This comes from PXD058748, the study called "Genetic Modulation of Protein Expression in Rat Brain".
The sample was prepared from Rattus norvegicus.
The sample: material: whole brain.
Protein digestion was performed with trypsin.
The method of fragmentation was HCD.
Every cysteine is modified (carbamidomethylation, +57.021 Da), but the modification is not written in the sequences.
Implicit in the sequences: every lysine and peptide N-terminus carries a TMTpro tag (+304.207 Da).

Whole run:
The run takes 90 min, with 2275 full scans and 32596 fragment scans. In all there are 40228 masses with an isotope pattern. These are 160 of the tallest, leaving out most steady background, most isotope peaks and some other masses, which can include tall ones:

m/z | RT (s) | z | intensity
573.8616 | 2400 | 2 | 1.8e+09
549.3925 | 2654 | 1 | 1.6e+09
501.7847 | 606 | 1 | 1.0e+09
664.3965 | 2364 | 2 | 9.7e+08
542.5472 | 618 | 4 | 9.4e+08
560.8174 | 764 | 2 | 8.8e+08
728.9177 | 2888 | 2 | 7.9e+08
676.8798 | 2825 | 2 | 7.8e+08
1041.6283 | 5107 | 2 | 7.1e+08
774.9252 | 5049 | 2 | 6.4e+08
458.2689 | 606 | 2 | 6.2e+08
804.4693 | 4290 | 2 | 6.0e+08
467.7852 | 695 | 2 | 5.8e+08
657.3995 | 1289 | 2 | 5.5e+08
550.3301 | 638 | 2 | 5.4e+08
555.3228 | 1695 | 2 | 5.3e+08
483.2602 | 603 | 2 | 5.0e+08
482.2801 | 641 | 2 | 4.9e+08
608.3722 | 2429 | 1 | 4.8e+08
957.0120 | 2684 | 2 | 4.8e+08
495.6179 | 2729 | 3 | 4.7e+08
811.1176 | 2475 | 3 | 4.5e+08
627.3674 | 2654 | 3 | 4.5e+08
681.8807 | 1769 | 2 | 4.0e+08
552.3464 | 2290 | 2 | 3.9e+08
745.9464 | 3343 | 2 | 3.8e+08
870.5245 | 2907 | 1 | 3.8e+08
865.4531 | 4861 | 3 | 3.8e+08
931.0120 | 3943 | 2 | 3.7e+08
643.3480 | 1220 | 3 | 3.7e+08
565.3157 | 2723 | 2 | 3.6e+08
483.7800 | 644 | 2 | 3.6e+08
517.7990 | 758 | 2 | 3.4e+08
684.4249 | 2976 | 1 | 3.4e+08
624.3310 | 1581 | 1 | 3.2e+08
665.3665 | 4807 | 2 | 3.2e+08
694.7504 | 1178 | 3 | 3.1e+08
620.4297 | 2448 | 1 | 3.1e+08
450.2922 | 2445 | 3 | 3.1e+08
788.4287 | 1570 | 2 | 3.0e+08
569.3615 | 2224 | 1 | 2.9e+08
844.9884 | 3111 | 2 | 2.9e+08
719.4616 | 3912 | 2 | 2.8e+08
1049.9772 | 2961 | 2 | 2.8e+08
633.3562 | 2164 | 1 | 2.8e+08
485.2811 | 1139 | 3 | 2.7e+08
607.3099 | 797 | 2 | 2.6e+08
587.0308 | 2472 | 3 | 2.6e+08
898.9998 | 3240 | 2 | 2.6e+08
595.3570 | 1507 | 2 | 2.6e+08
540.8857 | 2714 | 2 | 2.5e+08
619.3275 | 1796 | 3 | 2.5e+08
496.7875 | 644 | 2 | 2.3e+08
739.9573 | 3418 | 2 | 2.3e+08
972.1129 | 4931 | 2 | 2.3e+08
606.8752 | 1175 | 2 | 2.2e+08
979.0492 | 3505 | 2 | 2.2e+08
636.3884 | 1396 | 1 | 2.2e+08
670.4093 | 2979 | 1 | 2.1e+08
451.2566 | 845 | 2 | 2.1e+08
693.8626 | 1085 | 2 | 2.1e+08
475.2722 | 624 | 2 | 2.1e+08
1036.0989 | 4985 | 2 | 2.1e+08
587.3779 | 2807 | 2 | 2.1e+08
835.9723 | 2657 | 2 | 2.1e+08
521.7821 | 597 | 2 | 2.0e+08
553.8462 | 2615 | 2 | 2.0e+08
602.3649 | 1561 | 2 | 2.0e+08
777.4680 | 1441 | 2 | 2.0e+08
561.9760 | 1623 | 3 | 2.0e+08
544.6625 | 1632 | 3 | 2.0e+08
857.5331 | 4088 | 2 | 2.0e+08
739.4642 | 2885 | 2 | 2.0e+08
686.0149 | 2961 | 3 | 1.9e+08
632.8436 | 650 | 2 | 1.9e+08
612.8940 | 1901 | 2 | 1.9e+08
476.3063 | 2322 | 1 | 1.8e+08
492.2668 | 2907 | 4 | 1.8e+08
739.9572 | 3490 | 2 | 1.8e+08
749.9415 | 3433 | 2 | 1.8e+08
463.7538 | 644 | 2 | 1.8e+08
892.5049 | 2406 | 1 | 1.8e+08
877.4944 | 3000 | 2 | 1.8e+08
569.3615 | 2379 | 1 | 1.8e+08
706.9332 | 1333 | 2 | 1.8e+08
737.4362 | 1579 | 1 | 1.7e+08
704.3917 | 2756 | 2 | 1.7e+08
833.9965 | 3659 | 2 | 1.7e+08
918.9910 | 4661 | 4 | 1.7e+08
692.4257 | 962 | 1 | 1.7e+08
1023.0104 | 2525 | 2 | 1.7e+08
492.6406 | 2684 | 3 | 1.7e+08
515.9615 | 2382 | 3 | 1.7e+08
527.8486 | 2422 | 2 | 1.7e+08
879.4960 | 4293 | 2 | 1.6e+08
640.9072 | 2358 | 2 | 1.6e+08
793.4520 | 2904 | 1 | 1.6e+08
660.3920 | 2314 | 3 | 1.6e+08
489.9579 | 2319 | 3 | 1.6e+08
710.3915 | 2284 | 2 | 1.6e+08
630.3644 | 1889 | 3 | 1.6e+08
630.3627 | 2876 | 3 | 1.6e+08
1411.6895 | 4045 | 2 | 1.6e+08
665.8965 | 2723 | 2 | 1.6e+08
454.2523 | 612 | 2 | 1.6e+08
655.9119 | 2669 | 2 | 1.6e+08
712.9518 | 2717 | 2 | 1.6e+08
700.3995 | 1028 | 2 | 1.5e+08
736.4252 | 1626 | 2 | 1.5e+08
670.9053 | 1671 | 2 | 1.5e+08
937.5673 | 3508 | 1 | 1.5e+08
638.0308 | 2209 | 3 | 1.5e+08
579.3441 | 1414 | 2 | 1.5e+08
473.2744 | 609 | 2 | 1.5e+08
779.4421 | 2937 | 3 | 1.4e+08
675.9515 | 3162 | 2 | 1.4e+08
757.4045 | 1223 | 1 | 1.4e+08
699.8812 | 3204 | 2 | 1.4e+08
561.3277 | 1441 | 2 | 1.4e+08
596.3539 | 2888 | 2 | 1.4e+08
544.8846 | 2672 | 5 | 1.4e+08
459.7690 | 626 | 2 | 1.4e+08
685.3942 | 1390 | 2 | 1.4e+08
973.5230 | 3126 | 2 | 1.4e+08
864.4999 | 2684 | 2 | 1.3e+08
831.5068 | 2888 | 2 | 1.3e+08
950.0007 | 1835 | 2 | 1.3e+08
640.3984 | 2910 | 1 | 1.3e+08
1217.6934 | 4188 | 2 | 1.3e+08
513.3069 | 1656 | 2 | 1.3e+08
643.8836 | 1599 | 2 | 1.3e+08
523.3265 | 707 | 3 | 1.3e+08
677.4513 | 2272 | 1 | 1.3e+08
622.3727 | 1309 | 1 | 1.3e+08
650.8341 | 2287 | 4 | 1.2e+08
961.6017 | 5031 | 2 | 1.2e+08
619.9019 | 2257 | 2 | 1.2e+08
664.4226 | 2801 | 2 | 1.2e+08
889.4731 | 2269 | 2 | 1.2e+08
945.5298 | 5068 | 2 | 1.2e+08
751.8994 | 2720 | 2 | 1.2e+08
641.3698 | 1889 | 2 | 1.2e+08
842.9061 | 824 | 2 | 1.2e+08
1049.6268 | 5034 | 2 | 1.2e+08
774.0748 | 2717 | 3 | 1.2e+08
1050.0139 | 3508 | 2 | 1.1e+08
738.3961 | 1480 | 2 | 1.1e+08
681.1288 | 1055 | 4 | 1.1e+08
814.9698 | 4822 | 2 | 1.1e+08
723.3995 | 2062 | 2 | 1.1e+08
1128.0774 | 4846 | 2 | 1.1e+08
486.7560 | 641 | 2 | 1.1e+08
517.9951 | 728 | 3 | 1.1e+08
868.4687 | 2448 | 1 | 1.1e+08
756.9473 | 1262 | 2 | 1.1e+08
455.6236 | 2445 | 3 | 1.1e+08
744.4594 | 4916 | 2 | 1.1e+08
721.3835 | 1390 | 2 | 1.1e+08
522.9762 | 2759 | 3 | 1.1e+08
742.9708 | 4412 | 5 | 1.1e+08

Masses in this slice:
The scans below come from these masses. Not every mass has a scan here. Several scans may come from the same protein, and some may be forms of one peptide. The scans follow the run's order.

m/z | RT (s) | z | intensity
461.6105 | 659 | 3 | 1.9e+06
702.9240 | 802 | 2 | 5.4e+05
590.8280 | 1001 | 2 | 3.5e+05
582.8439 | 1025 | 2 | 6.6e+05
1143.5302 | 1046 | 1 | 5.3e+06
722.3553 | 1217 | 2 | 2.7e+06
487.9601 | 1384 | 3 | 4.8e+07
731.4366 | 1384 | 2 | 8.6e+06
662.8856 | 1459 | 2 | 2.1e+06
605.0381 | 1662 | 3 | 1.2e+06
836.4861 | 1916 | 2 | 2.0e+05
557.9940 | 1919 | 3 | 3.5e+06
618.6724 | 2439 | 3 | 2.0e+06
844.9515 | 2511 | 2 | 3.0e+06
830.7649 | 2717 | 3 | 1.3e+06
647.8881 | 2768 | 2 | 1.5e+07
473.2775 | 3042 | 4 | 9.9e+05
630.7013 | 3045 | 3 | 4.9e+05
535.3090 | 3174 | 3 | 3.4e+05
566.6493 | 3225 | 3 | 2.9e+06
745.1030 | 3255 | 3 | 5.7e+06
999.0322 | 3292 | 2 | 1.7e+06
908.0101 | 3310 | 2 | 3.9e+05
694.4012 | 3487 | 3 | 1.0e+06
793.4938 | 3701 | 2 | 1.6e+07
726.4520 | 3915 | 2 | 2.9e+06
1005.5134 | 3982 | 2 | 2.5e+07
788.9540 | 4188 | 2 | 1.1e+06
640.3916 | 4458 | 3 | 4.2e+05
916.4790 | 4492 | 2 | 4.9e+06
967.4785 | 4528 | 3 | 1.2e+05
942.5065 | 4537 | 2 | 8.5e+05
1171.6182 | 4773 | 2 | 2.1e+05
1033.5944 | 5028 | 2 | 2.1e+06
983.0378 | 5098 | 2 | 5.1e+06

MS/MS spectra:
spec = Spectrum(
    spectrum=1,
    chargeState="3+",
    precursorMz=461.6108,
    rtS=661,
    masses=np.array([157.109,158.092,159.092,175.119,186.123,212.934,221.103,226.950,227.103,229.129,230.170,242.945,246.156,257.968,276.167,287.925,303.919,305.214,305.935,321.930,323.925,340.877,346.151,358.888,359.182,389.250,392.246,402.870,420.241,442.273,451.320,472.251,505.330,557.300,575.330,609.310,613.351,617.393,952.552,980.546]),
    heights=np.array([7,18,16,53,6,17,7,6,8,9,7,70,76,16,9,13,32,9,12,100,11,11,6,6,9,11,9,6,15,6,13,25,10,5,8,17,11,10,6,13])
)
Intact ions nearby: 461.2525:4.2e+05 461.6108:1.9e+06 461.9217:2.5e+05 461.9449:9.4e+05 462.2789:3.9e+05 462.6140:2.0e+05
Peptide candidates: {"SLLRHPEAR": "high, 90%"}
From: 2-oxoglutarate dehydrogenase complex component E1 (Ogdh, Q5XI78)
Fragment annotation:
* 157.109 = y1-H2O
* 158.092 = y1-NH3
* 175.119 = y1
* 229.129 = y2-NH3
* 246.156 = y2
* 305.214 = intact tag
* 392.246 = b1
* 472.251 = y4
* 505.330 = b2
* 609.310 = y5

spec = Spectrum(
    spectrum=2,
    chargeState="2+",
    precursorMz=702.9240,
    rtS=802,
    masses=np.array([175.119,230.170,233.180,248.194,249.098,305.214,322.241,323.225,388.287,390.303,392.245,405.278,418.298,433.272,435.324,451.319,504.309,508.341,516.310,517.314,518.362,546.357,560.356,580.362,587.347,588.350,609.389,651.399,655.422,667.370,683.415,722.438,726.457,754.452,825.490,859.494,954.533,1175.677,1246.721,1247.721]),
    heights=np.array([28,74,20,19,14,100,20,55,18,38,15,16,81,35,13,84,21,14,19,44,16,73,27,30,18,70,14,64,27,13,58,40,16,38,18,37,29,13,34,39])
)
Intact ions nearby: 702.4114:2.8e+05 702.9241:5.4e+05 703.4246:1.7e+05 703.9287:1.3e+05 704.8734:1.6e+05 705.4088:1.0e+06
Peptide candidates: {"LQHAAEK": "very high, 99%"}
From: Adhesion G protein-coupled receptor B1 (Adgrb1, C0HL12)
Fragment annotation:
* 305.214 = intact tag
* 390.303 = a1
* 418.298 = b1
* 451.319 = y1
* 518.362 = a2
* 546.357 = b2
* 580.362 = y2
* 651.399 = y3
* 655.422 = a3
* 683.415 = b3
* 722.438 = y4
* 726.457 = a4
* 754.452 = b4
* 825.490 = b5
* 859.494 = y5
* 954.533 = b6

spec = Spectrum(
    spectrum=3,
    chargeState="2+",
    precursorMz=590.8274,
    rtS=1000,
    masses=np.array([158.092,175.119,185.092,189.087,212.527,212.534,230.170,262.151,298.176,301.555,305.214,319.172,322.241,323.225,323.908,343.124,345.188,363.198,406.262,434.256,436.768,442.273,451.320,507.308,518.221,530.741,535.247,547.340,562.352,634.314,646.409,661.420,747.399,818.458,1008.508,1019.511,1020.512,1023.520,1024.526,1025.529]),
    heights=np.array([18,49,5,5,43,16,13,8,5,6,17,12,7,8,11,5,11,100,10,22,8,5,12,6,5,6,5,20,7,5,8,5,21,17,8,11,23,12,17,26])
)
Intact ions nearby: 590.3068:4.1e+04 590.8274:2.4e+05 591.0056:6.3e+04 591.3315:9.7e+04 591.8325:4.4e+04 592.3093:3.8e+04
Peptide candidates: {"ELVGDTSR": "very high, 99%"}
From: Protein naked cuticle homolog (Nod2, D4A5W3)
Fragment annotation:
* 158.092 = y1-NH3
* 175.119 = y1
* 189.087 = internal TS
* 262.151 = y2
* 305.214 = intact tag
* 345.188 = y3-H2O
* 363.198 = y3
* 406.262 = a1
* 434.256 = b1
* 518.221 = y5-NH3
* 535.247 = y5
* 547.340 = b2
* 634.314 = y6
* 646.409 = b3
* 747.399 = y7
* 818.458 = b5

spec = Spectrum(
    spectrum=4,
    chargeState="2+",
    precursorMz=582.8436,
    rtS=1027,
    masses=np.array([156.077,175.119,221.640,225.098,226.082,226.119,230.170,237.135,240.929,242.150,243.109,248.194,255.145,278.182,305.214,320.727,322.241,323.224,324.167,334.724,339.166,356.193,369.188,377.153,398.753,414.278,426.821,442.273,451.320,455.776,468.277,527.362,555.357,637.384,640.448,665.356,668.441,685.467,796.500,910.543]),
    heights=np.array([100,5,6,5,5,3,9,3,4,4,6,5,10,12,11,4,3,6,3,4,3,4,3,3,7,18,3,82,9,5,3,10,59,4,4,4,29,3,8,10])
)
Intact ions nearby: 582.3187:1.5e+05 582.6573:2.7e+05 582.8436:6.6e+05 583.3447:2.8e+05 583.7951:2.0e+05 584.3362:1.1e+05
Peptide candidates: {"HLLQNVH": "very high, 99%"}
From: ERO1-like protein alpha (Ero1a, Q8R4A1)
Fragment annotation:
* 156.077 = y1
* 237.135 = y2-H2O
* 242.150 = internal LQ
* 243.109 = internal QN
* 255.145 = y2
* 305.214 = intact tag
* 356.193 = internal LQN
* 369.188 = y3
* 398.753 = b4²⁺
* 414.278 = a1
* 442.273 = b1
* 455.776 = b5²⁺
* 527.362 = a2
* 555.357 = b2
* 640.448 = a3
* 668.441 = b3
* 796.500 = b4
* 910.543 = b5

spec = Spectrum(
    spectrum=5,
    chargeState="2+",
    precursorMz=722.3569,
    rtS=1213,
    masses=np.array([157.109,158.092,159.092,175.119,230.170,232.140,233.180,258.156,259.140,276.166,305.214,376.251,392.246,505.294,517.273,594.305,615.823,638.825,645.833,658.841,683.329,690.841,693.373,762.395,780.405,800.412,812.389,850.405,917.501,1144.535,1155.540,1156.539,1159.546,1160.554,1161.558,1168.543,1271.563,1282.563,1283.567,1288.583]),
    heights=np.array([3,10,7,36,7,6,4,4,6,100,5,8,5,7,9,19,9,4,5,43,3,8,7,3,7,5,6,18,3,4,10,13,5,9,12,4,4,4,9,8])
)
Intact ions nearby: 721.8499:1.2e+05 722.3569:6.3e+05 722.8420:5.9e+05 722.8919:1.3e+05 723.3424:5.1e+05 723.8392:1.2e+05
Peptide candidates: {"SSDVSWSDTR": "very high, 99%"}
From: Transcription elongation regulator 1 (Tcerg1, A0ABK0LU61)
Fragment annotation:
* 157.109 = y1-H2O
* 158.092 = y1-NH3
* 159.092 = imm W
* 175.119 = y1
* 258.156 = y2-H2O
* 259.140 = y2-NH3
* 276.166 = y2
* 305.214 = intact tag
* 392.246 = b1
* 594.305 = b3
* 693.373 = b4
* 762.395 = b5-H2O
* 780.405 = b5
* 850.405 = y7
* 1168.543 = b8

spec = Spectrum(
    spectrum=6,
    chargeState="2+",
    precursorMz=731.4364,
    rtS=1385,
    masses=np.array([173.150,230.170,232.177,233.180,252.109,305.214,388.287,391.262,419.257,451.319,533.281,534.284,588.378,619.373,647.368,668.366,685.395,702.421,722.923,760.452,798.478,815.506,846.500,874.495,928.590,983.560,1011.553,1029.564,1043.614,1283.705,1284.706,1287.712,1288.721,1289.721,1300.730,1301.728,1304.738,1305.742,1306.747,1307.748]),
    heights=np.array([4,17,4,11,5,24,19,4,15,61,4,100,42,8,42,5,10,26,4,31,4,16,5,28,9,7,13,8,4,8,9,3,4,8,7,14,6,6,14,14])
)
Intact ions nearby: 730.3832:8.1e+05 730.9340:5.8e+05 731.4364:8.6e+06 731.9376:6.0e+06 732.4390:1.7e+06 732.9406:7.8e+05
Peptide candidates: {"NDILNHK": "very high, 99%"}
From: Bleomycin hydrolase (Blmh, P70645)
Fragment annotation:
* 252.109 = internal NH
* 305.214 = intact tag
* 391.262 = a1
* 419.257 = b1
* 451.319 = y1
* 534.284 = b2
* 588.378 = y2
* 619.373 = a3
* 647.368 = b3
* 685.395 = y3-NH3
* 702.421 = y3
* 722.923 = prec-NH3²⁺
* 760.452 = b4
* 798.478 = y4-NH3
* 815.506 = y4
* 846.500 = a5
* 874.495 = b5
* 928.590 = y5
* 983.560 = a6
* 1011.553 = b6
* 1043.614 = y6

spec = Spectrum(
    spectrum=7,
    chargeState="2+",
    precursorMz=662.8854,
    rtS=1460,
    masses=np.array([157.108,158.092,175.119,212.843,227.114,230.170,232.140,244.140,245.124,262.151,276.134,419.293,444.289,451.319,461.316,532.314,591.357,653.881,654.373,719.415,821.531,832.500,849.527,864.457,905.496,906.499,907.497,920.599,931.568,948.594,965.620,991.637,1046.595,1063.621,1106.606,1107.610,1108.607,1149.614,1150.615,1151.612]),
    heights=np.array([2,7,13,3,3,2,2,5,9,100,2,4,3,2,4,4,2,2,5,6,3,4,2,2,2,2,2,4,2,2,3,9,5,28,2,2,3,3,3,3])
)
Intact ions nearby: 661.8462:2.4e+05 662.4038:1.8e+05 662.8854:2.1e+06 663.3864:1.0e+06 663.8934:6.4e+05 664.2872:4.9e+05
Peptide candidates: {"RFQLVDSR": "very high, 99%"}
From: Thiosulfate sulfurtransferase (Tst, P24329)
Fragment annotation:
* 157.108 = y1-H2O
* 158.092 = y1-NH3
* 175.119 = y1
* 244.140 = y2-H2O
* 245.124 = y2-NH3
* 262.151 = y2
* 276.134 = internal FQ
* 461.316 = b1
* 532.314 = b6²⁺
* 591.357 = b2-NH3
* 653.881 = prec-H2O²⁺
* 654.373 = prec-NH3²⁺
* 719.415 = b3-NH3
* 821.531 = a4
* 832.500 = b4-NH3
* 849.527 = b4
* 864.457 = y7
* 920.599 = a5
* 931.568 = b5-NH3
* 948.594 = b5
* 1046.595 = b6-NH3
* 1063.621 = b6

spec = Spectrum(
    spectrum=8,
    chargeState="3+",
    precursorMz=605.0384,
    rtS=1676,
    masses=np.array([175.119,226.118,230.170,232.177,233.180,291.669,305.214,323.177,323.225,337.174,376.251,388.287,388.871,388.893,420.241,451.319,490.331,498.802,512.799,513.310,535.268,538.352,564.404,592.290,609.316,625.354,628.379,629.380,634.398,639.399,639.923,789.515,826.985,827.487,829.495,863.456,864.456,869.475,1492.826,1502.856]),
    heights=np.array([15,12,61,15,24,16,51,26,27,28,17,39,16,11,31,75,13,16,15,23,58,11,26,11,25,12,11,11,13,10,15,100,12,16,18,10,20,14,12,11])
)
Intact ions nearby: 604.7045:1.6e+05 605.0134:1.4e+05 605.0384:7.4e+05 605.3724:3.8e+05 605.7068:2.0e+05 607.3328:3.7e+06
Peptide candidates: {"DDGKPQLK": "very high, 99%"}
From: RAB GTPase activating protein 1-like (Rabgap1l, A0A8I6AXS5)
Fragment annotation:
* 305.214 = intact tag
* 420.241 = b1
* 451.319 = y1
* 512.799 = b4²⁺
* 535.268 = b2
* 564.404 = y2
* 592.290 = b3
* 625.354 = b6²⁺
* 639.923 = y6²⁺
* 789.515 = y4

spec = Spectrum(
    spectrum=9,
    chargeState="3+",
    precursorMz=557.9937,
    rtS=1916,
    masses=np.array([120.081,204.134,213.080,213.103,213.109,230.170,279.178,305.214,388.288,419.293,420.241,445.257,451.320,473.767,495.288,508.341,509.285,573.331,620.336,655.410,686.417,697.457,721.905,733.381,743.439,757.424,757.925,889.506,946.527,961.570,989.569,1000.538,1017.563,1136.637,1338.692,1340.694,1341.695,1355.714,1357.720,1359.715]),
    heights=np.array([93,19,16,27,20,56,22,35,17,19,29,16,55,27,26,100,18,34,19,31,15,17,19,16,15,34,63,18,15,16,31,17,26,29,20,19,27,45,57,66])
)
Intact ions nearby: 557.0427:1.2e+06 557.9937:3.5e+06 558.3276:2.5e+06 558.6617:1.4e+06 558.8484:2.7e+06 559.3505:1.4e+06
Peptide candidates: {"RELGEGAFGK": "very high, 99%"}
From: NT-3 growth factor receptor (Ntrk3, Q03351) (or a close relative)
Fragment annotation:
* 120.081 = imm F
* 305.214 = intact tag
* 445.257 = b5²⁺
* 451.320 = y1
* 473.767 = b6²⁺
* 508.341 = y2
* 509.285 = b7²⁺
* 573.331 = b2-NH3
* 655.410 = y3
* 686.417 = b3-NH3
* 743.439 = b4-NH3
* 889.506 = b5
* 946.527 = b6
* 989.569 = a7
* 1000.538 = b7-NH3
* 1017.563 = b7

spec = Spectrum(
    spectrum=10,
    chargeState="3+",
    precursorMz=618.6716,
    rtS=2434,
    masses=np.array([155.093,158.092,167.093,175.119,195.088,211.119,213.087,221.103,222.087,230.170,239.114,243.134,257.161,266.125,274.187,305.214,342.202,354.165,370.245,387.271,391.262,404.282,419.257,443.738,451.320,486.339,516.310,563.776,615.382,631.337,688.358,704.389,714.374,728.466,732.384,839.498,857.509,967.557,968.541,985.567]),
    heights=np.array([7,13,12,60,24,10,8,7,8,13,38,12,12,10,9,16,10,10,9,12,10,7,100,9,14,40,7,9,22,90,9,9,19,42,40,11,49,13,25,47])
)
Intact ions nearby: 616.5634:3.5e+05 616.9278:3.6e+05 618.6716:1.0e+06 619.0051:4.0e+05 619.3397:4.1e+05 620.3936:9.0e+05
Peptide candidates: {"NPDTHQELEVLVR": "very high, 99%"}
From: Vacuolar protein sorting 13 homolog D (Vps13d, A0A8I6GHP9)
Fragment annotation:
* 158.092 = y1-NH3
* 175.119 = y1
* 211.119 = internal TH-CO
* 213.087 = internal PD
* 221.103 = internal TH-H2O
* 239.114 = internal TH
* 243.134 = internal EL
* 257.161 = y2-NH3
* 266.125 = internal HQ
* 274.187 = y2
* 305.214 = intact tag
* 342.202 = internal LEV
* 370.245 = y3-NH3
* 387.271 = y3
* 391.262 = a1
* 419.257 = b1
* 486.339 = y4
* 516.310 = b2
* 563.776 = b7²⁺
* 615.382 = y5
* 631.337 = b3
* 704.389 = a4
* 714.374 = b4-H2O
* 728.466 = y6
* 732.384 = b4
* 839.498 = y7-H2O
* 857.509 = y7
* 967.557 = y8-H2O
* 968.541 = y8-NH3
* 985.567 = y8

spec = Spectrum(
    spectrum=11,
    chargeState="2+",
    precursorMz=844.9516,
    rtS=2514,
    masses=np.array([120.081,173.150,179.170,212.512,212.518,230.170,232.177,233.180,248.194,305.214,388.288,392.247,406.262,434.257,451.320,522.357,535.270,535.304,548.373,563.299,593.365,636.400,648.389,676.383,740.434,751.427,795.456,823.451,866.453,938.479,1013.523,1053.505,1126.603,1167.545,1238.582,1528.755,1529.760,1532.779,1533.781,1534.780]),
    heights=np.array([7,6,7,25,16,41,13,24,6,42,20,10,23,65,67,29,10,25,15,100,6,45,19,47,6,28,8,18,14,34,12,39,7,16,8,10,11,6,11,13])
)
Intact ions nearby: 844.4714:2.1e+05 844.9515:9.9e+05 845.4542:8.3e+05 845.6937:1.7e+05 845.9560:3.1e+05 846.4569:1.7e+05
Peptide candidates: {"EEIFDDNAK": "very high, 99%"}
From: Segment polarity protein dishevelled homolog DVL-1 (Dvl1, Q9WVB9)
Fragment annotation:
* 120.081 = imm F
* 305.214 = intact tag
* 406.262 = a1
* 434.257 = b1
* 451.320 = y1
* 522.357 = y2
* 535.304 = a2
* 563.299 = b2
* 636.400 = y3
* 648.389 = a3
* 676.383 = b3
* 751.427 = y4
* 795.456 = a4
* 823.451 = b4
* 866.453 = y5
* 938.479 = b5
* 1013.523 = y6
* 1053.505 = b6
* 1126.603 = y7
* 1167.545 = b7
* 1238.582 = b8

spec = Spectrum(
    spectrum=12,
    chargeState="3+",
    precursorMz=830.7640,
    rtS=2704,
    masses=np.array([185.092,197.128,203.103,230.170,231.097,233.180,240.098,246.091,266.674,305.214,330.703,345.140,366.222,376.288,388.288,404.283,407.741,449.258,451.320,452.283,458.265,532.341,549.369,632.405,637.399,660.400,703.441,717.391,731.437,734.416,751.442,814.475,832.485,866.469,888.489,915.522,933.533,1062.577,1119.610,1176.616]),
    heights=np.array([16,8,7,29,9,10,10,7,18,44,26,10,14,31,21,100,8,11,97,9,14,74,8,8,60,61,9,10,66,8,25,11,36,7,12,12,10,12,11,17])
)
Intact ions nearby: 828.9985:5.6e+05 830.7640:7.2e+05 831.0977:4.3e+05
Peptide candidates: {"VQQATTENMGLM(ox)DNWK": "low, 55%", "VQQATTENM(ox)GLMDNWK": "very low, 35%"}
From: CAP-Gly domain-containing linker protein 2 (Clip2, O55156)
Fragment annotation, taking the likeliest candidate:
* 185.092 = internal TT-H2O
* 203.103 = internal TT
* 231.097 = internal TE
* 246.091 = internal NM
* 305.214 = intact tag
* 345.140 = internal TEN
* 376.288 = a1
* 404.283 = b1
* 451.320 = y1
* 532.341 = b2
* 632.405 = a3
* 637.399 = y2
* 660.400 = b3
* 703.441 = a4
* 731.437 = b4
* 734.416 = y3-NH3
* 751.442 = y3
* 814.475 = b5-H2O
* 832.485 = b5
* 866.469 = y4
* 915.522 = b6-H2O
* 933.533 = b6
* 1062.577 = b7
* 1119.610 = y7-CH4SO
* 1176.616 = b8

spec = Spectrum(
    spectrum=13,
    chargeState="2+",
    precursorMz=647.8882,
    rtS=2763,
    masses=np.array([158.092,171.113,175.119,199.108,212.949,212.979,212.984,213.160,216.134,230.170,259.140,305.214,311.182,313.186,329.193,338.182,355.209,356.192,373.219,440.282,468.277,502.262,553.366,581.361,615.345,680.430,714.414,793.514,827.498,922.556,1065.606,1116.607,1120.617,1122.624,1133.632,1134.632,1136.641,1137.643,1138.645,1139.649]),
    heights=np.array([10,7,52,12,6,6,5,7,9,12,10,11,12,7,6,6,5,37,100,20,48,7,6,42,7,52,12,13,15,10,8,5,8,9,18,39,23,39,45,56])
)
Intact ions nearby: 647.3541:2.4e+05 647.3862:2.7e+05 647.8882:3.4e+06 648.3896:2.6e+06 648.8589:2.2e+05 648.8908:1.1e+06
Peptide candidates: {"YIVIEPTR": "very high, 99%"}
From: Transmembrane protein 11, mitochondrial (Tmem11, B0BN86)
Fragment annotation:
* 158.092 = y1-NH3
* 171.113 = internal PT-CO
* 175.119 = y1
* 199.108 = internal PT
* 213.160 = internal IV
* 259.140 = y2-NH3
* 305.214 = intact tag
* 355.209 = y3-H2O
* 356.192 = y3-NH3
* 373.219 = y3
* 440.282 = a1
* 468.277 = b1
* 502.262 = y4
* 553.366 = a2
* 581.361 = b2
* 615.345 = y5
* 680.430 = b3
* 714.414 = y6
* 793.514 = b4
* 827.498 = y7
* 922.556 = b5

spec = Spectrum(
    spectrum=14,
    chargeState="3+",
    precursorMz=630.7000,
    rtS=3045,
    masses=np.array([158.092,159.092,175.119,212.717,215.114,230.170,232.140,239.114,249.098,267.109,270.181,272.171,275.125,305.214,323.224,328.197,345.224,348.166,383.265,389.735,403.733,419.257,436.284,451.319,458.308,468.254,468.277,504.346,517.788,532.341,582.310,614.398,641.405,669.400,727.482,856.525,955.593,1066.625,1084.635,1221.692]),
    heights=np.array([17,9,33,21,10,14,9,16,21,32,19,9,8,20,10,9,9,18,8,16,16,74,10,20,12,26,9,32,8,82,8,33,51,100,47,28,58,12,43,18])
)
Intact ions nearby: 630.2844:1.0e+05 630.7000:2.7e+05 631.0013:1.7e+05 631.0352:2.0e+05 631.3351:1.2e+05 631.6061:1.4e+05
Peptide candidates: {"NLHHEVELGVLLGR": "very high, 99%"}
From: Oxaloacetate tautomerase FAHD1, mitochondrial (Fahd1, Q6AYQ8)
Fragment annotation:
* 158.092 = y1-NH3
* 175.119 = y1
* 215.114 = y2-NH3
* 232.140 = y2
* 239.114 = internal HE-CO
* 249.098 = internal HE-H2O
* 267.109 = internal HE
* 270.181 = internal LGV
* 275.125 = internal HH
* 305.214 = intact tag
* 328.197 = y3-NH3
* 345.224 = y3
* 383.265 = internal LGVL
* 403.733 = b4²⁺
* 419.257 = b1
* 458.308 = y4
* 468.254 = b5²⁺
* 504.346 = a2
* 517.788 = b6²⁺
* 532.341 = b2
* 582.310 = b7²⁺
* 614.398 = y6
* 641.405 = a3
* 669.400 = b3
* 727.482 = y7
* 856.525 = y8
* 955.593 = y9
* 1066.625 = y10-H2O
* 1084.635 = y10
* 1221.692 = y11

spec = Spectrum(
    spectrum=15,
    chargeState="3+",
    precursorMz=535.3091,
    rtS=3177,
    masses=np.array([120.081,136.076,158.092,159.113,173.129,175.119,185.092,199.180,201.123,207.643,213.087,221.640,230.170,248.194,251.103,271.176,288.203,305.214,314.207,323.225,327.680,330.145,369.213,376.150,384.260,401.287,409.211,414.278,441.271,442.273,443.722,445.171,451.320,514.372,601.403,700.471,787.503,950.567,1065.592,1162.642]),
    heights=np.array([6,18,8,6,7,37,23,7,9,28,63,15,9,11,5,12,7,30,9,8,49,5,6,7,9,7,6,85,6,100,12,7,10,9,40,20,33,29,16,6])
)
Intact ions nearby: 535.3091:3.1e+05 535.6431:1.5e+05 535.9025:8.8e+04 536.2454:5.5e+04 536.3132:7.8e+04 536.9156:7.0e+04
Peptide candidates: {"HPDYSVSLLLR": "very high, 99%"}
From: Albumin (Alb, P02770)
Fragment annotation:
* 136.076 = imm Y
* 158.092 = y1-NH3
* 173.129 = internal SL-CO
* 175.119 = y1
* 185.092 = internal PD-CO
* 201.123 = internal SL
* 213.087 = internal PD
* 221.640 = b1²⁺
* 251.103 = internal YS
* 271.176 = y2-NH3
* 288.203 = y2
* 305.214 = intact tag
* 314.207 = internal SLL
* 327.680 = b3²⁺
* 376.150 = internal PDY
* 384.260 = y3-NH3
* 401.287 = y3
* 409.211 = b4²⁺
* 414.278 = a1
* 442.273 = b1
* 443.722 = b5-H2O²⁺
* 514.372 = y4
* 601.403 = y5
* 700.471 = y6
* 787.503 = y7
* 950.567 = y8
* 1065.592 = y9
* 1162.642 = y10

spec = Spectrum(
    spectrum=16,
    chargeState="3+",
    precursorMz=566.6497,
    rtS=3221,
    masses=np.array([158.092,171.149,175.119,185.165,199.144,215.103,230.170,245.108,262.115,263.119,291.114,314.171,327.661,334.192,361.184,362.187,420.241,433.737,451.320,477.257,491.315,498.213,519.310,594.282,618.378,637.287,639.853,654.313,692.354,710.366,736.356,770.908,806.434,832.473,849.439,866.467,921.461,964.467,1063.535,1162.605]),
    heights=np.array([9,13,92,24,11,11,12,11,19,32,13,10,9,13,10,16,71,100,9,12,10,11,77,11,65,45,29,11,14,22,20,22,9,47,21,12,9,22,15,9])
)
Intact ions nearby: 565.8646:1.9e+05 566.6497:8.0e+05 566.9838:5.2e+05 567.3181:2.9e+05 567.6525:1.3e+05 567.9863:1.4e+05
Peptide candidates: {"DVVVDLVCYRR": "very high, 99%"}
From: 2-oxoglutarate dehydrogenase complex component E1 (Ogdh, Q5XI78) (or a close relative)
Fragment annotation:
* 158.092 = y1-NH3
* 171.149 = internal VV-CO
* 175.119 = y1
* 199.144 = internal VV
* 215.103 = internal VD
* 314.171 = internal VVD
* 327.661 = y4²⁺
* 420.241 = b1
* 433.737 = y6²⁺
* 477.257 = y3-NH3
* 491.315 = a2
* 519.310 = b2
* 618.378 = b3
* 637.287 = y4-NH3
* 639.853 = y10²⁺
* 654.313 = y4
* 736.356 = y5-NH3
* 832.473 = b5
* 849.439 = y6-NH3
* 866.467 = y6
* 964.467 = y7-NH3
* 1063.535 = y8-NH3
* 1162.605 = y9-NH3

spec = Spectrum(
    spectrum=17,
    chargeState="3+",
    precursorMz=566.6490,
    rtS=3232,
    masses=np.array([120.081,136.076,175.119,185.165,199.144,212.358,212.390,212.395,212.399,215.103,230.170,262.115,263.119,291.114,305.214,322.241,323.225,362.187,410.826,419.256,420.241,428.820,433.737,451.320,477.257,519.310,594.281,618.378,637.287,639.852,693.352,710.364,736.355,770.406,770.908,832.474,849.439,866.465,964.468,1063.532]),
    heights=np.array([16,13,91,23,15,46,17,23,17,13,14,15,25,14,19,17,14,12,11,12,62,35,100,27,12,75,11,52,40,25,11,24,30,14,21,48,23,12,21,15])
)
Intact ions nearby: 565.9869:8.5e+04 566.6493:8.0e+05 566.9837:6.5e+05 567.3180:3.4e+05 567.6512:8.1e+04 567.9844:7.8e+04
Same precursor as scan 16 and at about the same time. The peaks in common include scan 16's b1, b2, b3, b5, y1, y6, y6²⁺ and y10²⁺.
Peptide candidates: {"DVVVDLVCYRR": "very high, 99%"}
From: 2-oxoglutarate dehydrogenase complex component E1 (Ogdh, Q5XI78) (or a close relative)
Fragment annotation:
* 136.076 = imm Y
* 175.119 = y1
* 199.144 = internal VV
* 215.103 = internal VD
* 305.214 = intact tag
* 420.241 = b1
* 433.737 = y6²⁺
* 477.257 = y3-NH3
* 519.310 = b2
* 618.378 = b3
* 637.287 = y4-NH3
* 639.852 = y10²⁺
* 736.355 = y5-NH3
* 832.474 = b5
* 849.439 = y6-NH3
* 866.465 = y6
* 964.468 = y7-NH3
* 1063.532 = y8-NH3

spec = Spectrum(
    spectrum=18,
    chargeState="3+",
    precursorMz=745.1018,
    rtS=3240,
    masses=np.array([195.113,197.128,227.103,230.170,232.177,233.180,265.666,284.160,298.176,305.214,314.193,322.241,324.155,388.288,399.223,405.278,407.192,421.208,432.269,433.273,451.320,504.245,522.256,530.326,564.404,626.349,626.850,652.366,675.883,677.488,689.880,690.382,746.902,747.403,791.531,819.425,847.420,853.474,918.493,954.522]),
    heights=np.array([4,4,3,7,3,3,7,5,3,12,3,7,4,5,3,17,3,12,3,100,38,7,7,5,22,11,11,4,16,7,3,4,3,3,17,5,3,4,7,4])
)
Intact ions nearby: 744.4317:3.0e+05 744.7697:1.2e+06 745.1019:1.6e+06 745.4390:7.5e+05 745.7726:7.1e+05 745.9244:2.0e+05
Peptide candidates: {"QPPPETIM(ox)EVNLLK": "high, 90%"}
From: Disks large homolog 3 (Dlg3, Q62936)
Fragment annotation:
* 195.113 = internal PP
* 227.103 = internal PE
* 305.214 = intact tag
* 324.155 = internal PPE
* 405.278 = a1
* 421.208 = internal PPPE
* 433.273 = b1
* 451.320 = y1
* 522.256 = internal PPPET
* 530.326 = b2
* 564.404 = y2
* 677.488 = y3
* 791.531 = y4
* 853.474 = b5
* 954.522 = b6

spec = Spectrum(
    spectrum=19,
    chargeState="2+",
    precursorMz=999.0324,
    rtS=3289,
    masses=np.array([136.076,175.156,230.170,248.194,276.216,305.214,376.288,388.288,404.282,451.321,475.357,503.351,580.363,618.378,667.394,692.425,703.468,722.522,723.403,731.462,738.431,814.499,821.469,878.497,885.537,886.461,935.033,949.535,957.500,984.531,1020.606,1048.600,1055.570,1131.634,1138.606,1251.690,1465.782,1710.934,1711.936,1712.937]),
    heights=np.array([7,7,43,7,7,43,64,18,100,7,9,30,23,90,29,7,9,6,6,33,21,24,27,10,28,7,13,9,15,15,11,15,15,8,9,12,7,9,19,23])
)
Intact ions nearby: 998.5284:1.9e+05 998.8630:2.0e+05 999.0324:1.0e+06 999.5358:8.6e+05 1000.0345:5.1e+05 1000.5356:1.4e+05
Peptide candidates: {"VVDLM(ox)AYM(ox)ASKE": "very high, 99%"}
From: Glyceraldehyde-3-phosphate dehydrogenase (Gapdh, P04797)
Fragment annotation:
* 136.076 = imm Y
* 305.214 = intact tag
* 376.288 = a1
* 404.282 = b1
* 475.357 = a2
* 503.351 = b2
* 580.363 = y2
* 618.378 = b3
* 667.394 = y3
* 703.468 = a4
* 731.462 = b4
* 738.431 = y4
* 814.499 = b5-CH4SO
* 821.469 = y5-CH4SO
* 878.497 = b5
* 885.537 = b6-CH4SO
* 949.535 = b6
* 984.531 = y6-CH4SO
* 1048.600 = b7-CH4SO
* 1055.570 = y7-CH4SO

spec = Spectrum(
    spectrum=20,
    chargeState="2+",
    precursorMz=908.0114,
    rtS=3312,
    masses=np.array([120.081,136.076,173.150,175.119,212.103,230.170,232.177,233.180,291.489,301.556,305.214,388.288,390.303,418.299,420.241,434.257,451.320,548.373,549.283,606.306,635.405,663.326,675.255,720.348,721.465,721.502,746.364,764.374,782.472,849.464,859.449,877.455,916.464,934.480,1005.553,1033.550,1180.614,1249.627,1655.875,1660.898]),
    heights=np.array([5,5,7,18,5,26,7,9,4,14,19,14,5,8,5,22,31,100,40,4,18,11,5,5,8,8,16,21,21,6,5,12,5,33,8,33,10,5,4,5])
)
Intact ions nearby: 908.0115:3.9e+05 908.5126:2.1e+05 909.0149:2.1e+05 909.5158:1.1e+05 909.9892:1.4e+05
Peptide candidates: {"EDGGTLGVFSPK": "very high, 99%"}
From: Kinesin-like protein KIF1A (Kif1a, F1M4A4) (or a close relative)
Fragment annotation:
* 120.081 = imm F
* 305.214 = intact tag
* 434.257 = b1
* 451.320 = y1
* 548.373 = y2
* 549.283 = b2
* 606.306 = b3
* 635.405 = y3
* 663.326 = b4
* 746.364 = b5-H2O
* 764.374 = b5
* 782.472 = y4
* 849.464 = a6
* 859.449 = b6-H2O
* 877.455 = b6
* 916.464 = b7-H2O
* 934.480 = b7
* 1005.553 = a8
* 1033.550 = b8
* 1180.614 = b9
* 1249.627 = b10-H2O

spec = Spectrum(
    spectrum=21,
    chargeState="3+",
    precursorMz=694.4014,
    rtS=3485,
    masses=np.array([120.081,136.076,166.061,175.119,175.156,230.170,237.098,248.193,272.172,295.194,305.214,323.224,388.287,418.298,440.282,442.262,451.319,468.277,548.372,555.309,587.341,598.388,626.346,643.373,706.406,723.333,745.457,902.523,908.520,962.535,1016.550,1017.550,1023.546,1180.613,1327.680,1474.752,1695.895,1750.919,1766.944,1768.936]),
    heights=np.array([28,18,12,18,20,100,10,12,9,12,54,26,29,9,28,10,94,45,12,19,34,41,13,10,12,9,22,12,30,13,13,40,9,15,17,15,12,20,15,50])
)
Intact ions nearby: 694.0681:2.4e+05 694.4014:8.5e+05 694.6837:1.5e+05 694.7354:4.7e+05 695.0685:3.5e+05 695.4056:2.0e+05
Peptide candidates: {"YSAKDYFFK": "very high, 99%"}
From: Beta-soluble NSF attachment protein (Napb, P85969) (or a close relative)
Fragment annotation:
* 120.081 = imm F
* 136.076 = imm Y
* 305.214 = intact tag
* 440.282 = a1
* 451.319 = y1
* 468.277 = b1
* 555.309 = b2
* 587.341 = b5²⁺
* 598.388 = y2
* 626.346 = b3
* 706.406 = internal SAKD
* 745.457 = y3
* 908.520 = y4
* 1023.546 = y5

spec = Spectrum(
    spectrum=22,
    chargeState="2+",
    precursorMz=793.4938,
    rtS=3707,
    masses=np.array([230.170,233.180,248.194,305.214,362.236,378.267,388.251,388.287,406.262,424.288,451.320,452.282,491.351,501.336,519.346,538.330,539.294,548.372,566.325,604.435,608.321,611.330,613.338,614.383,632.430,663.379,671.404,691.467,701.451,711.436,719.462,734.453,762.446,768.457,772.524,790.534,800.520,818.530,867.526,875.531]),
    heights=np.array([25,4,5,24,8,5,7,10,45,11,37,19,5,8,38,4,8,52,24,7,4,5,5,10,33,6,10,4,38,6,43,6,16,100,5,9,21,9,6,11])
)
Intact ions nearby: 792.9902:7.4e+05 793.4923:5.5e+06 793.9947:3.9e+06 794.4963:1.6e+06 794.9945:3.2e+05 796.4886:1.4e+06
Peptide candidates: {"TLLSVPGYK": "very high, 99%"}
From: Valine--tRNA ligase (Vars1, Q04462)
Fragment annotation:
* 305.214 = intact tag
* 378.267 = a1
* 406.262 = b1
* 451.320 = y1
* 491.351 = a2
* 501.336 = b2-H2O
* 519.346 = b2
* 604.435 = a3
* 614.383 = y2
* 632.430 = b3
* 671.404 = y3
* 691.467 = a4
* 701.451 = b4-H2O
* 719.462 = b4
* 768.457 = y4
* 790.534 = a5
* 800.520 = b5-H2O
* 818.530 = b5
* 867.526 = y5

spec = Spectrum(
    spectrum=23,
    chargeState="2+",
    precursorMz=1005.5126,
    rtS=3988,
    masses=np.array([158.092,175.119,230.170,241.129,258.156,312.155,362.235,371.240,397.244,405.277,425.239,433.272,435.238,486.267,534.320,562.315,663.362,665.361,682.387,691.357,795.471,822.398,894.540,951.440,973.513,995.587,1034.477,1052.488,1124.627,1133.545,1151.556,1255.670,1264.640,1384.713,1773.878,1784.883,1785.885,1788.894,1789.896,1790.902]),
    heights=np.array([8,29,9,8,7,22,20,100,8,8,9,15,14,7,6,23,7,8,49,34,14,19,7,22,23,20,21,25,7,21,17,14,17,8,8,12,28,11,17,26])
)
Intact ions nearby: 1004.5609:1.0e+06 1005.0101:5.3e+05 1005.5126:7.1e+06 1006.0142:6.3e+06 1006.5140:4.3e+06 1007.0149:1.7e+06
Peptide candidates: {"GAEEMETVIPVDIM(ox)R": "very high, 99%"}
From: Parkinson disease protein 7 homolog (Park7, O88767)
Fragment annotation:
* 158.092 = y1-NH3
* 175.119 = y1
* 258.156 = y2-CH4SO
* 312.155 = internal PVD
* 362.235 = b1
* 371.240 = y3-CH4SO
* 405.277 = a2
* 425.239 = internal IPVD
* 433.272 = b2
* 435.238 = y3
* 486.267 = y4-CH4SO
* 534.320 = a3
* 562.315 = b3
* 663.362 = a4
* 682.387 = y6-CH4SO
* 691.357 = b4
* 795.471 = y7-CH4SO
* 822.398 = b5
* 894.540 = y8-CH4SO
* 951.440 = b6
* 973.513 = prec-CH4SO²⁺
* 995.587 = y9-CH4SO
* 1034.477 = b7-H2O
* 1052.488 = b7
* 1124.627 = y10-CH4SO
* 1133.545 = b8-H2O
* 1151.556 = b8
* 1255.670 = y11-CH4SO
* 1264.640 = b9
* 1384.713 = y12-CH4SO

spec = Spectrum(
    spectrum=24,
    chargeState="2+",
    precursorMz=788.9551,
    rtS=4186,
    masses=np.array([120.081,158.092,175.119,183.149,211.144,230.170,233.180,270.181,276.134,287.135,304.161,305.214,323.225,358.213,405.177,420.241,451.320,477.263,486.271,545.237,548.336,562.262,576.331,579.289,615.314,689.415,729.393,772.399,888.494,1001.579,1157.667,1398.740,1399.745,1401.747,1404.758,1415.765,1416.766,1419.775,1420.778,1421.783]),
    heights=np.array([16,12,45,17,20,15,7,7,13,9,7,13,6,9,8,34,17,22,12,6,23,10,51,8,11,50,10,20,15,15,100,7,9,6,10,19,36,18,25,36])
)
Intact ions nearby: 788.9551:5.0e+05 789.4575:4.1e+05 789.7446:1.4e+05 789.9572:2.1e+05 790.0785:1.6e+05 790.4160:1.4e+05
Peptide candidates: {"DGVIVPIFQER": "very high, 99%"}
From: Tissue alpha-L-fucosidase (Fuca1, P17164)
Fragment annotation:
* 120.081 = imm F
* 158.092 = y1-NH3
* 175.119 = y1
* 183.149 = internal PI-CO
* 211.144 = internal PI
* 270.181 = internal GVI
* 276.134 = internal FQ
* 287.135 = y2-NH3
* 304.161 = y2
* 305.214 = intact tag
* 358.213 = internal PIF
* 405.177 = internal FQE
* 420.241 = b1
* 477.263 = b2
* 486.271 = internal PIFQ
* 548.336 = a3
* 562.262 = y4-NH3
* 576.331 = b3
* 579.289 = y4
* 615.314 = internal PIFQE
* 689.415 = b4
* 772.399 = y6-NH3
* 888.494 = y7
* 1001.579 = y8
* 1157.667 = y10

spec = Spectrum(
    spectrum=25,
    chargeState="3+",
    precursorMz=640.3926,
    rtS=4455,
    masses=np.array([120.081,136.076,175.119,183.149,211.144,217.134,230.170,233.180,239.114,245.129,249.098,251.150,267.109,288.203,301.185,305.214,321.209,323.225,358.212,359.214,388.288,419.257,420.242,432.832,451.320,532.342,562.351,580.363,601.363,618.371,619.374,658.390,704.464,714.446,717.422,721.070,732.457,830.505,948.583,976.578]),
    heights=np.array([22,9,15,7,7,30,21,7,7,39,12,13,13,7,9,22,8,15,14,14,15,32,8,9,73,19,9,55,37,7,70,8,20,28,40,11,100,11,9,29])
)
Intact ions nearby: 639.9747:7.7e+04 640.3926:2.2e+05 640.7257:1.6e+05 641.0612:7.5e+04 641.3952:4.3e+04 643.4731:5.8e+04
Peptide candidates: {"NLSLPFILHEK": "very high, 99%"}
From: Cationic amino acid transporter 2 (Slc7a2, B5D5N9)
Fragment annotation:
* 120.081 = imm F
* 183.149 = internal LP-CO
* 211.144 = internal LP
* 217.134 = internal PF-CO
* 239.114 = internal HE-CO
* 245.129 = internal PF
* 249.098 = internal HE-H2O
* 251.150 = internal LH
* 267.109 = internal HE
* 305.214 = intact tag
* 358.212 = internal LPF
* 359.214 = y3²⁺
* 419.257 = b1
* 451.320 = y1
* 532.342 = b2
* 562.351 = y2-H2O
* 580.363 = y2
* 601.363 = b3-H2O
* 619.374 = b3
* 704.464 = a4
* 714.446 = b4-H2O
* 717.422 = y3
* 732.457 = b4
* 830.505 = y4
* 948.583 = a6
* 976.578 = b6

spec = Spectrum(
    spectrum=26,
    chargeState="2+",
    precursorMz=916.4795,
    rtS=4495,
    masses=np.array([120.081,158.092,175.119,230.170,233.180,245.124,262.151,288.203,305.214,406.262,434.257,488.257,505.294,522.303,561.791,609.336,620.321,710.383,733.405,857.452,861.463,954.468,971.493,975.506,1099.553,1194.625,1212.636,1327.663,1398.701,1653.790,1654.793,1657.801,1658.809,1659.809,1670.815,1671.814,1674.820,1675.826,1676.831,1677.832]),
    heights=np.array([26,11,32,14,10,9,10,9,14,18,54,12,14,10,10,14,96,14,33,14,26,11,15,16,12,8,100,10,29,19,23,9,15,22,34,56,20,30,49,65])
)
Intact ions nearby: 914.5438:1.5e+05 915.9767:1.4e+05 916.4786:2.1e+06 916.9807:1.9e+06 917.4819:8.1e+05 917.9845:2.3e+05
Peptide candidates: {"EADIQNFTSFISR": "very high, 99%"}
From: Enoyl-CoA delta isomerase 1, mitochondrial (Eci1, P23965)
Fragment annotation:
* 120.081 = imm F
* 158.092 = y1-NH3
* 175.119 = y1
* 245.124 = y2-NH3
* 262.151 = y2
* 305.214 = intact tag
* 406.262 = a1
* 434.257 = b1
* 505.294 = b2
* 522.303 = y4
* 609.336 = y5
* 620.321 = b3
* 710.383 = y6
* 733.405 = b4
* 857.452 = y7
* 861.463 = b5
* 954.468 = y8-NH3
* 971.493 = y8
* 975.506 = b6
* 1099.553 = y9
* 1194.625 = y10-H2O
* 1212.636 = y10
* 1327.663 = y11
* 1398.701 = y12

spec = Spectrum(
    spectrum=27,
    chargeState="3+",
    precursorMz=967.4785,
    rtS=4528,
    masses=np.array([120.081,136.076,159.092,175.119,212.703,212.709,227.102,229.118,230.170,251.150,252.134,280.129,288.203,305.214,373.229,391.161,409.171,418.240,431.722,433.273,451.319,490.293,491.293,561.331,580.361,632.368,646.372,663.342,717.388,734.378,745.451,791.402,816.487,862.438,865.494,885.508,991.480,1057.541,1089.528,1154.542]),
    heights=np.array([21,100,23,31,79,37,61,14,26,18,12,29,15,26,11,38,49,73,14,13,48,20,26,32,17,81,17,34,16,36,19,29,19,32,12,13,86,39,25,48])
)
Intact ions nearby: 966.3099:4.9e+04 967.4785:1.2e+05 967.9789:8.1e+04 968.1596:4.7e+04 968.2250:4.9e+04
Peptide candidates: {"WGDAGAEYVVESTGNFTTMEK": "high, 90%"}
From: a variant or close relative of Glyceraldehyde-3-phosphate dehydrogenase (Gapdh, P04797)
Fragment annotation:
* 120.081 = imm F
* 136.076 = imm Y
* 159.092 = imm W
* 305.214 = intact tag
* 451.319 = y1
* 491.293 = b1
* 580.361 = y2
* 663.342 = b3
* 734.378 = b4
* 791.402 = b5
* 862.438 = b6
* 991.480 = b7
* 1154.542 = b8

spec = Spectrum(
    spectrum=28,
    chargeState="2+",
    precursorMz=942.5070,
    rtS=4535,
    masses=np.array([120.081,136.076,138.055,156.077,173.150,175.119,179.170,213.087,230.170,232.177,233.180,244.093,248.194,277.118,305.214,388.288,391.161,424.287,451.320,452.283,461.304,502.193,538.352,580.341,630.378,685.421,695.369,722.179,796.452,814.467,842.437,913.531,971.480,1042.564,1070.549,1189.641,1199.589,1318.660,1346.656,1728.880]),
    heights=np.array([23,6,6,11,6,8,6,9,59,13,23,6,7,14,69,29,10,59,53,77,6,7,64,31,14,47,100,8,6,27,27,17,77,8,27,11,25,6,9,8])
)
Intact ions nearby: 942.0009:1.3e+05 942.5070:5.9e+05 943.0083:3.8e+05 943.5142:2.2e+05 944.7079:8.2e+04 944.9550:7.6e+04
Peptide candidates: {"FQDFEVEFSK": "very high, 99%"}
From: Vacuolar protein sorting 13 homolog D (Vps13d, A0A8I6GHP9)
Fragment annotation:
* 120.081 = imm F
* 244.093 = internal QD
* 277.118 = internal FE
* 305.214 = intact tag
* 391.161 = internal QDF
* 424.287 = a1
* 451.320 = y1
* 452.283 = b1
* 538.352 = y2
* 580.341 = b2
* 685.421 = y3
* 695.369 = b3
* 796.452 = y4-H2O
* 814.467 = y4
* 842.437 = b4
* 913.531 = y5
* 971.480 = b5
* 1070.549 = b6
* 1189.641 = y7
* 1199.589 = b7
* 1318.660 = a8
* 1346.656 = b8

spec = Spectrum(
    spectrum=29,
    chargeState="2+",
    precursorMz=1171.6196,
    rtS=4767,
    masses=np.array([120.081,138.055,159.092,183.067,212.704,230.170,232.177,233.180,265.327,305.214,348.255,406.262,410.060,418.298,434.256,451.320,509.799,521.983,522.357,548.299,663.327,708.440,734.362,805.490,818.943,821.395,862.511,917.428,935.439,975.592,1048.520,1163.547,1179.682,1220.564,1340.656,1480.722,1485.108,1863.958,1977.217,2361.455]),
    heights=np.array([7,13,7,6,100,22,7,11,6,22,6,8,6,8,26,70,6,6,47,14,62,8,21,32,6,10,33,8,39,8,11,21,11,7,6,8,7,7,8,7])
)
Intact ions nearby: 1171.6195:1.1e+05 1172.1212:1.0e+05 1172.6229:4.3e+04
Peptide candidates: {"ENDASNIDGFLGPWAK": "very high, 99%"}
From: Pre-mRNA-processing factor 17 (Cdc40, B2RYC1)
Fragment annotation:
* 120.081 = imm F
* 159.092 = imm W
* 305.214 = intact tag
* 406.262 = a1
* 434.256 = b1
* 451.320 = y1
* 522.357 = y2
* 548.299 = b2
* 663.327 = b3
* 708.440 = y3
* 734.362 = b4
* 805.490 = y4
* 821.395 = b5
* 862.511 = y5
* 917.428 = b6-H2O
* 935.439 = b6
* 975.592 = y6
* 1048.520 = b7
* 1163.547 = b8
* 1179.682 = y8
* 1220.564 = b9
* 1480.722 = b11

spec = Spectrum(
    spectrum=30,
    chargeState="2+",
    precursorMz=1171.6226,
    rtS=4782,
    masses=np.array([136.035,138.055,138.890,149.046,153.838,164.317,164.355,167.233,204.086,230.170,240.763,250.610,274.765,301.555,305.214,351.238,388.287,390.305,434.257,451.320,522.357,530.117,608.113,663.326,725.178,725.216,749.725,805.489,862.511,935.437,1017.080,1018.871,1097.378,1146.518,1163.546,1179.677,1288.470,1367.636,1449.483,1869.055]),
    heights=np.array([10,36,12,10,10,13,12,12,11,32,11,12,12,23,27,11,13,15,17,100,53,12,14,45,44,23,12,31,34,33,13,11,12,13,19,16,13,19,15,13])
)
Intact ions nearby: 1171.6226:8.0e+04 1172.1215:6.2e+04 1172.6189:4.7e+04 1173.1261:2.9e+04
The same precursor as scan 29 and at about the same time. Recurring here: scan 29's b3, b6, b8, y1, y2, y4, y5 and y8.
Peptide candidates: {"ENDASNIDGFLGPWAK": "very high, 99%"}
From: Pre-mRNA-processing factor 17 (Cdc40, B2RYC1)
Fragment annotation:
* 305.214 = intact tag
* 434.257 = b1
* 451.320 = y1
* 522.357 = y2
* 663.326 = b3
* 805.489 = y4
* 862.511 = y5
* 935.437 = b6
* 1146.518 = b8-NH3
* 1163.546 = b8
* 1179.677 = y8
* 1367.636 = b10

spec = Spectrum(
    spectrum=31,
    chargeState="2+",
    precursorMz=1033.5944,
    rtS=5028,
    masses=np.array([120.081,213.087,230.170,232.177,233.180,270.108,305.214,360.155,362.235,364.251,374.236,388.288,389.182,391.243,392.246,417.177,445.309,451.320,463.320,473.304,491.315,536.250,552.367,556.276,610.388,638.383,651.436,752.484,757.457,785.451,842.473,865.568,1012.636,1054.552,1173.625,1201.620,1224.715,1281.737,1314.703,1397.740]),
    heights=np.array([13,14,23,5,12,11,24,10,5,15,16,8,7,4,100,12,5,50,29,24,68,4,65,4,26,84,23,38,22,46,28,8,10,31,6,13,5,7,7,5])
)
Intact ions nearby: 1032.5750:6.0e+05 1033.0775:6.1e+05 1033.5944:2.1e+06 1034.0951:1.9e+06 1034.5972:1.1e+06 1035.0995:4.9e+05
Peptide candidates: {"SVFFGPDFITVTK": "very high, 99%"}
From: NFU1 iron-sulfur cluster scaffold homolog, mitochondrial (Nfu1, D3ZA85)
Fragment annotation:
* 120.081 = imm F
* 213.087 = internal PD
* 270.108 = internal GPD
* 305.214 = intact tag
* 360.155 = internal PDF
* 364.251 = a1
* 392.246 = b1
* 417.177 = internal FGPD
* 451.320 = y1
* 463.320 = a2
* 473.304 = b2-H2O
* 491.315 = b2
* 552.367 = y2
* 610.388 = a3
* 638.383 = b3
* 651.436 = y3
* 752.484 = y4
* 757.457 = a4
* 785.451 = b4
* 842.473 = b5
* 865.568 = y5
* 1012.636 = y6
* 1054.552 = b7
* 1173.625 = a8
* 1201.620 = b8
* 1224.715 = y8
* 1281.737 = y9
* 1314.703 = b9
* 1397.740 = b10-H2O

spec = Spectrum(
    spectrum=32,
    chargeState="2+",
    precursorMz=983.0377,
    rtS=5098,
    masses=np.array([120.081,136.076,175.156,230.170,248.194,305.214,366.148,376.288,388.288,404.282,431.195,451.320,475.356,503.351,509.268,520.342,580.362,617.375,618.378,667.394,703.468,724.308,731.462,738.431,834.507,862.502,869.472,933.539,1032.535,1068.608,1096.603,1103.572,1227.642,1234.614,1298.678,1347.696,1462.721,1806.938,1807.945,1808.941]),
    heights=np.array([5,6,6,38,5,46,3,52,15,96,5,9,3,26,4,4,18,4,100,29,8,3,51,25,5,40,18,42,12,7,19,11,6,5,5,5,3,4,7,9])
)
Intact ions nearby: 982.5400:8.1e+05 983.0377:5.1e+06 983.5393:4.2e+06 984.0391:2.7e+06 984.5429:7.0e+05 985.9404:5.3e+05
Relative to scan 19, the neutral mass is about 31.99 Da lighter. The peaks in common include scan 19's b1, b2, b3, b4, y2, y3 and y4.
Peptide candidates: {"VVDLMAYMASKE": "very high, 99%"}
From: Glyceraldehyde-3-phosphate dehydrogenase (Gapdh, P04797)
Fragment annotation:
* 136.076 = imm Y
* 305.214 = intact tag
* 366.148 = internal MAY
* 376.288 = a1
* 404.282 = b1
* 431.195 = internal DLMA
* 475.356 = a2
* 503.351 = b2
* 520.342 = internal SK
* 580.362 = y2
* 618.378 = b3
* 667.394 = y3
* 703.468 = a4
* 731.462 = b4
* 738.431 = y4
* 834.507 = a5
* 862.502 = b5
* 869.472 = y5
* 933.539 = b6
* 1032.535 = y6
* 1068.608 = a7
* 1096.603 = b7
* 1103.572 = y7
* 1227.642 = b8
* 1234.614 = y8
* 1298.678 = b9
* 1347.696 = y9
* 1462.721 = y10

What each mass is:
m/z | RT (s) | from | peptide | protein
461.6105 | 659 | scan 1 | SLLRHPEAR | Ogdh
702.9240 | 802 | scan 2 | LQHAAEK | Adgrb1
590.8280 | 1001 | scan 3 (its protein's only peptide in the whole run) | ELVGDTSR | Nod2 (rests on one peptide)
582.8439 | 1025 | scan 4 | HLLQNVH | Ero1a
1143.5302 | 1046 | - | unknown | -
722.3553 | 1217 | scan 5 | SSDVSWSDTR | Tcerg1
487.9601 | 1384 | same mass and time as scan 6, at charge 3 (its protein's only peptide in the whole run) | NDILNHK | Blmh (rests on one peptide)
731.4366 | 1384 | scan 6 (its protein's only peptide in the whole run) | NDILNHK | Blmh (rests on one peptide)
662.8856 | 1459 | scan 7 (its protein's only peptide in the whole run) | RFQLVDSR | Tst (rests on one peptide)
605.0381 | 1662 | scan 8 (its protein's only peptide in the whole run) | DDGKPQLK | Rabgap1l (rests on one peptide)
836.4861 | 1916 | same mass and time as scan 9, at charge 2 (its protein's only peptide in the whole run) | RELGEGAFGK | Ntrk3 (or a close relative) (rests on one peptide)
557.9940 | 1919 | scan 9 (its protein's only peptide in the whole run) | RELGEGAFGK | Ntrk3 (or a close relative) (rests on one peptide)
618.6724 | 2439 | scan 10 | NPDTHQELEVLVR | Vps13d
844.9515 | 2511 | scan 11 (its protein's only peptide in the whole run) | EEIFDDNAK | Dvl1 (rests on one peptide)
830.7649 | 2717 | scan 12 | VQQATTENMGLM(ox)DNWK (site uncertain) | Clip2
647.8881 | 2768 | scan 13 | YIVIEPTR | Tmem11
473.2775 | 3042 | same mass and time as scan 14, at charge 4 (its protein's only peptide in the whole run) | NLHHEVELGVLLGR | Fahd1 (rests on one peptide)
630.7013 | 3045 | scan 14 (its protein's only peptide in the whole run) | NLHHEVELGVLLGR | Fahd1 (rests on one peptide)
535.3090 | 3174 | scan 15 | HPDYSVSLLLR | Alb
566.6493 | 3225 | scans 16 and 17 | DVVVDLVCYRR | Ogdh (or a close relative)
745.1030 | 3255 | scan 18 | QPPPETIM(ox)EVNLLK | Dlg3
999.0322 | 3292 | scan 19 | VVDLM(ox)AYM(ox)ASKE | Gapdh
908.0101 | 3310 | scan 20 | EDGGTLGVFSPK | Kif1a (or a close relative)
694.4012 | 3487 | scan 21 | YSAKDYFFK | Napb (or a close relative)
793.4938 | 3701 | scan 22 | TLLSVPGYK | Vars1
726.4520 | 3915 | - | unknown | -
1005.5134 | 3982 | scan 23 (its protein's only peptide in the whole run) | GAEEMETVIPVDIM(ox)R | Park7 (rests on one peptide)
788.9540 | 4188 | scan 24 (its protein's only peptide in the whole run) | DGVIVPIFQER | Fuca1 (rests on one peptide)
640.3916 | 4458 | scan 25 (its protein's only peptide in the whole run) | NLSLPFILHEK | Slc7a2 (rests on one peptide)
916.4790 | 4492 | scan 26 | EADIQNFTSFISR | Eci1
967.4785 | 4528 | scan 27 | WGDAGAEYVVESTGNFTTMEK | a variant or close relative of Gapdh
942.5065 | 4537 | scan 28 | FQDFEVEFSK | Vps13d
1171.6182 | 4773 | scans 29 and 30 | ENDASNIDGFLGPWAK | Cdc40
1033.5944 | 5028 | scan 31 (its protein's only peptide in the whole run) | SVFFGPDFITVTK | Nfu1 (rests on one peptide)
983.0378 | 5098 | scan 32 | VVDLMAYMASKE | Gapdh

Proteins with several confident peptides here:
- Scans 1, 16 and 17: 2 peptides of 2-oxoglutarate dehydrogenase complex component E1 (Ogdh, Q5XI78). These scans cover residues 500-510 and 861-869 of its 1023 residues. 1 of the peptides could also come from a close relative.
- Scans 10 and 28: 2 peptides of Vacuolar protein sorting 13 homolog D (Vps13d, A0A8I6GHP9). These scans cover residues 1649-1658 and 3822-3834 of its 4390 residues.
- Scans 19, 27 and 32: 2 peptides of Glyceraldehyde-3-phosphate dehydrogenase (Gapdh, P04797) or of its close relatives.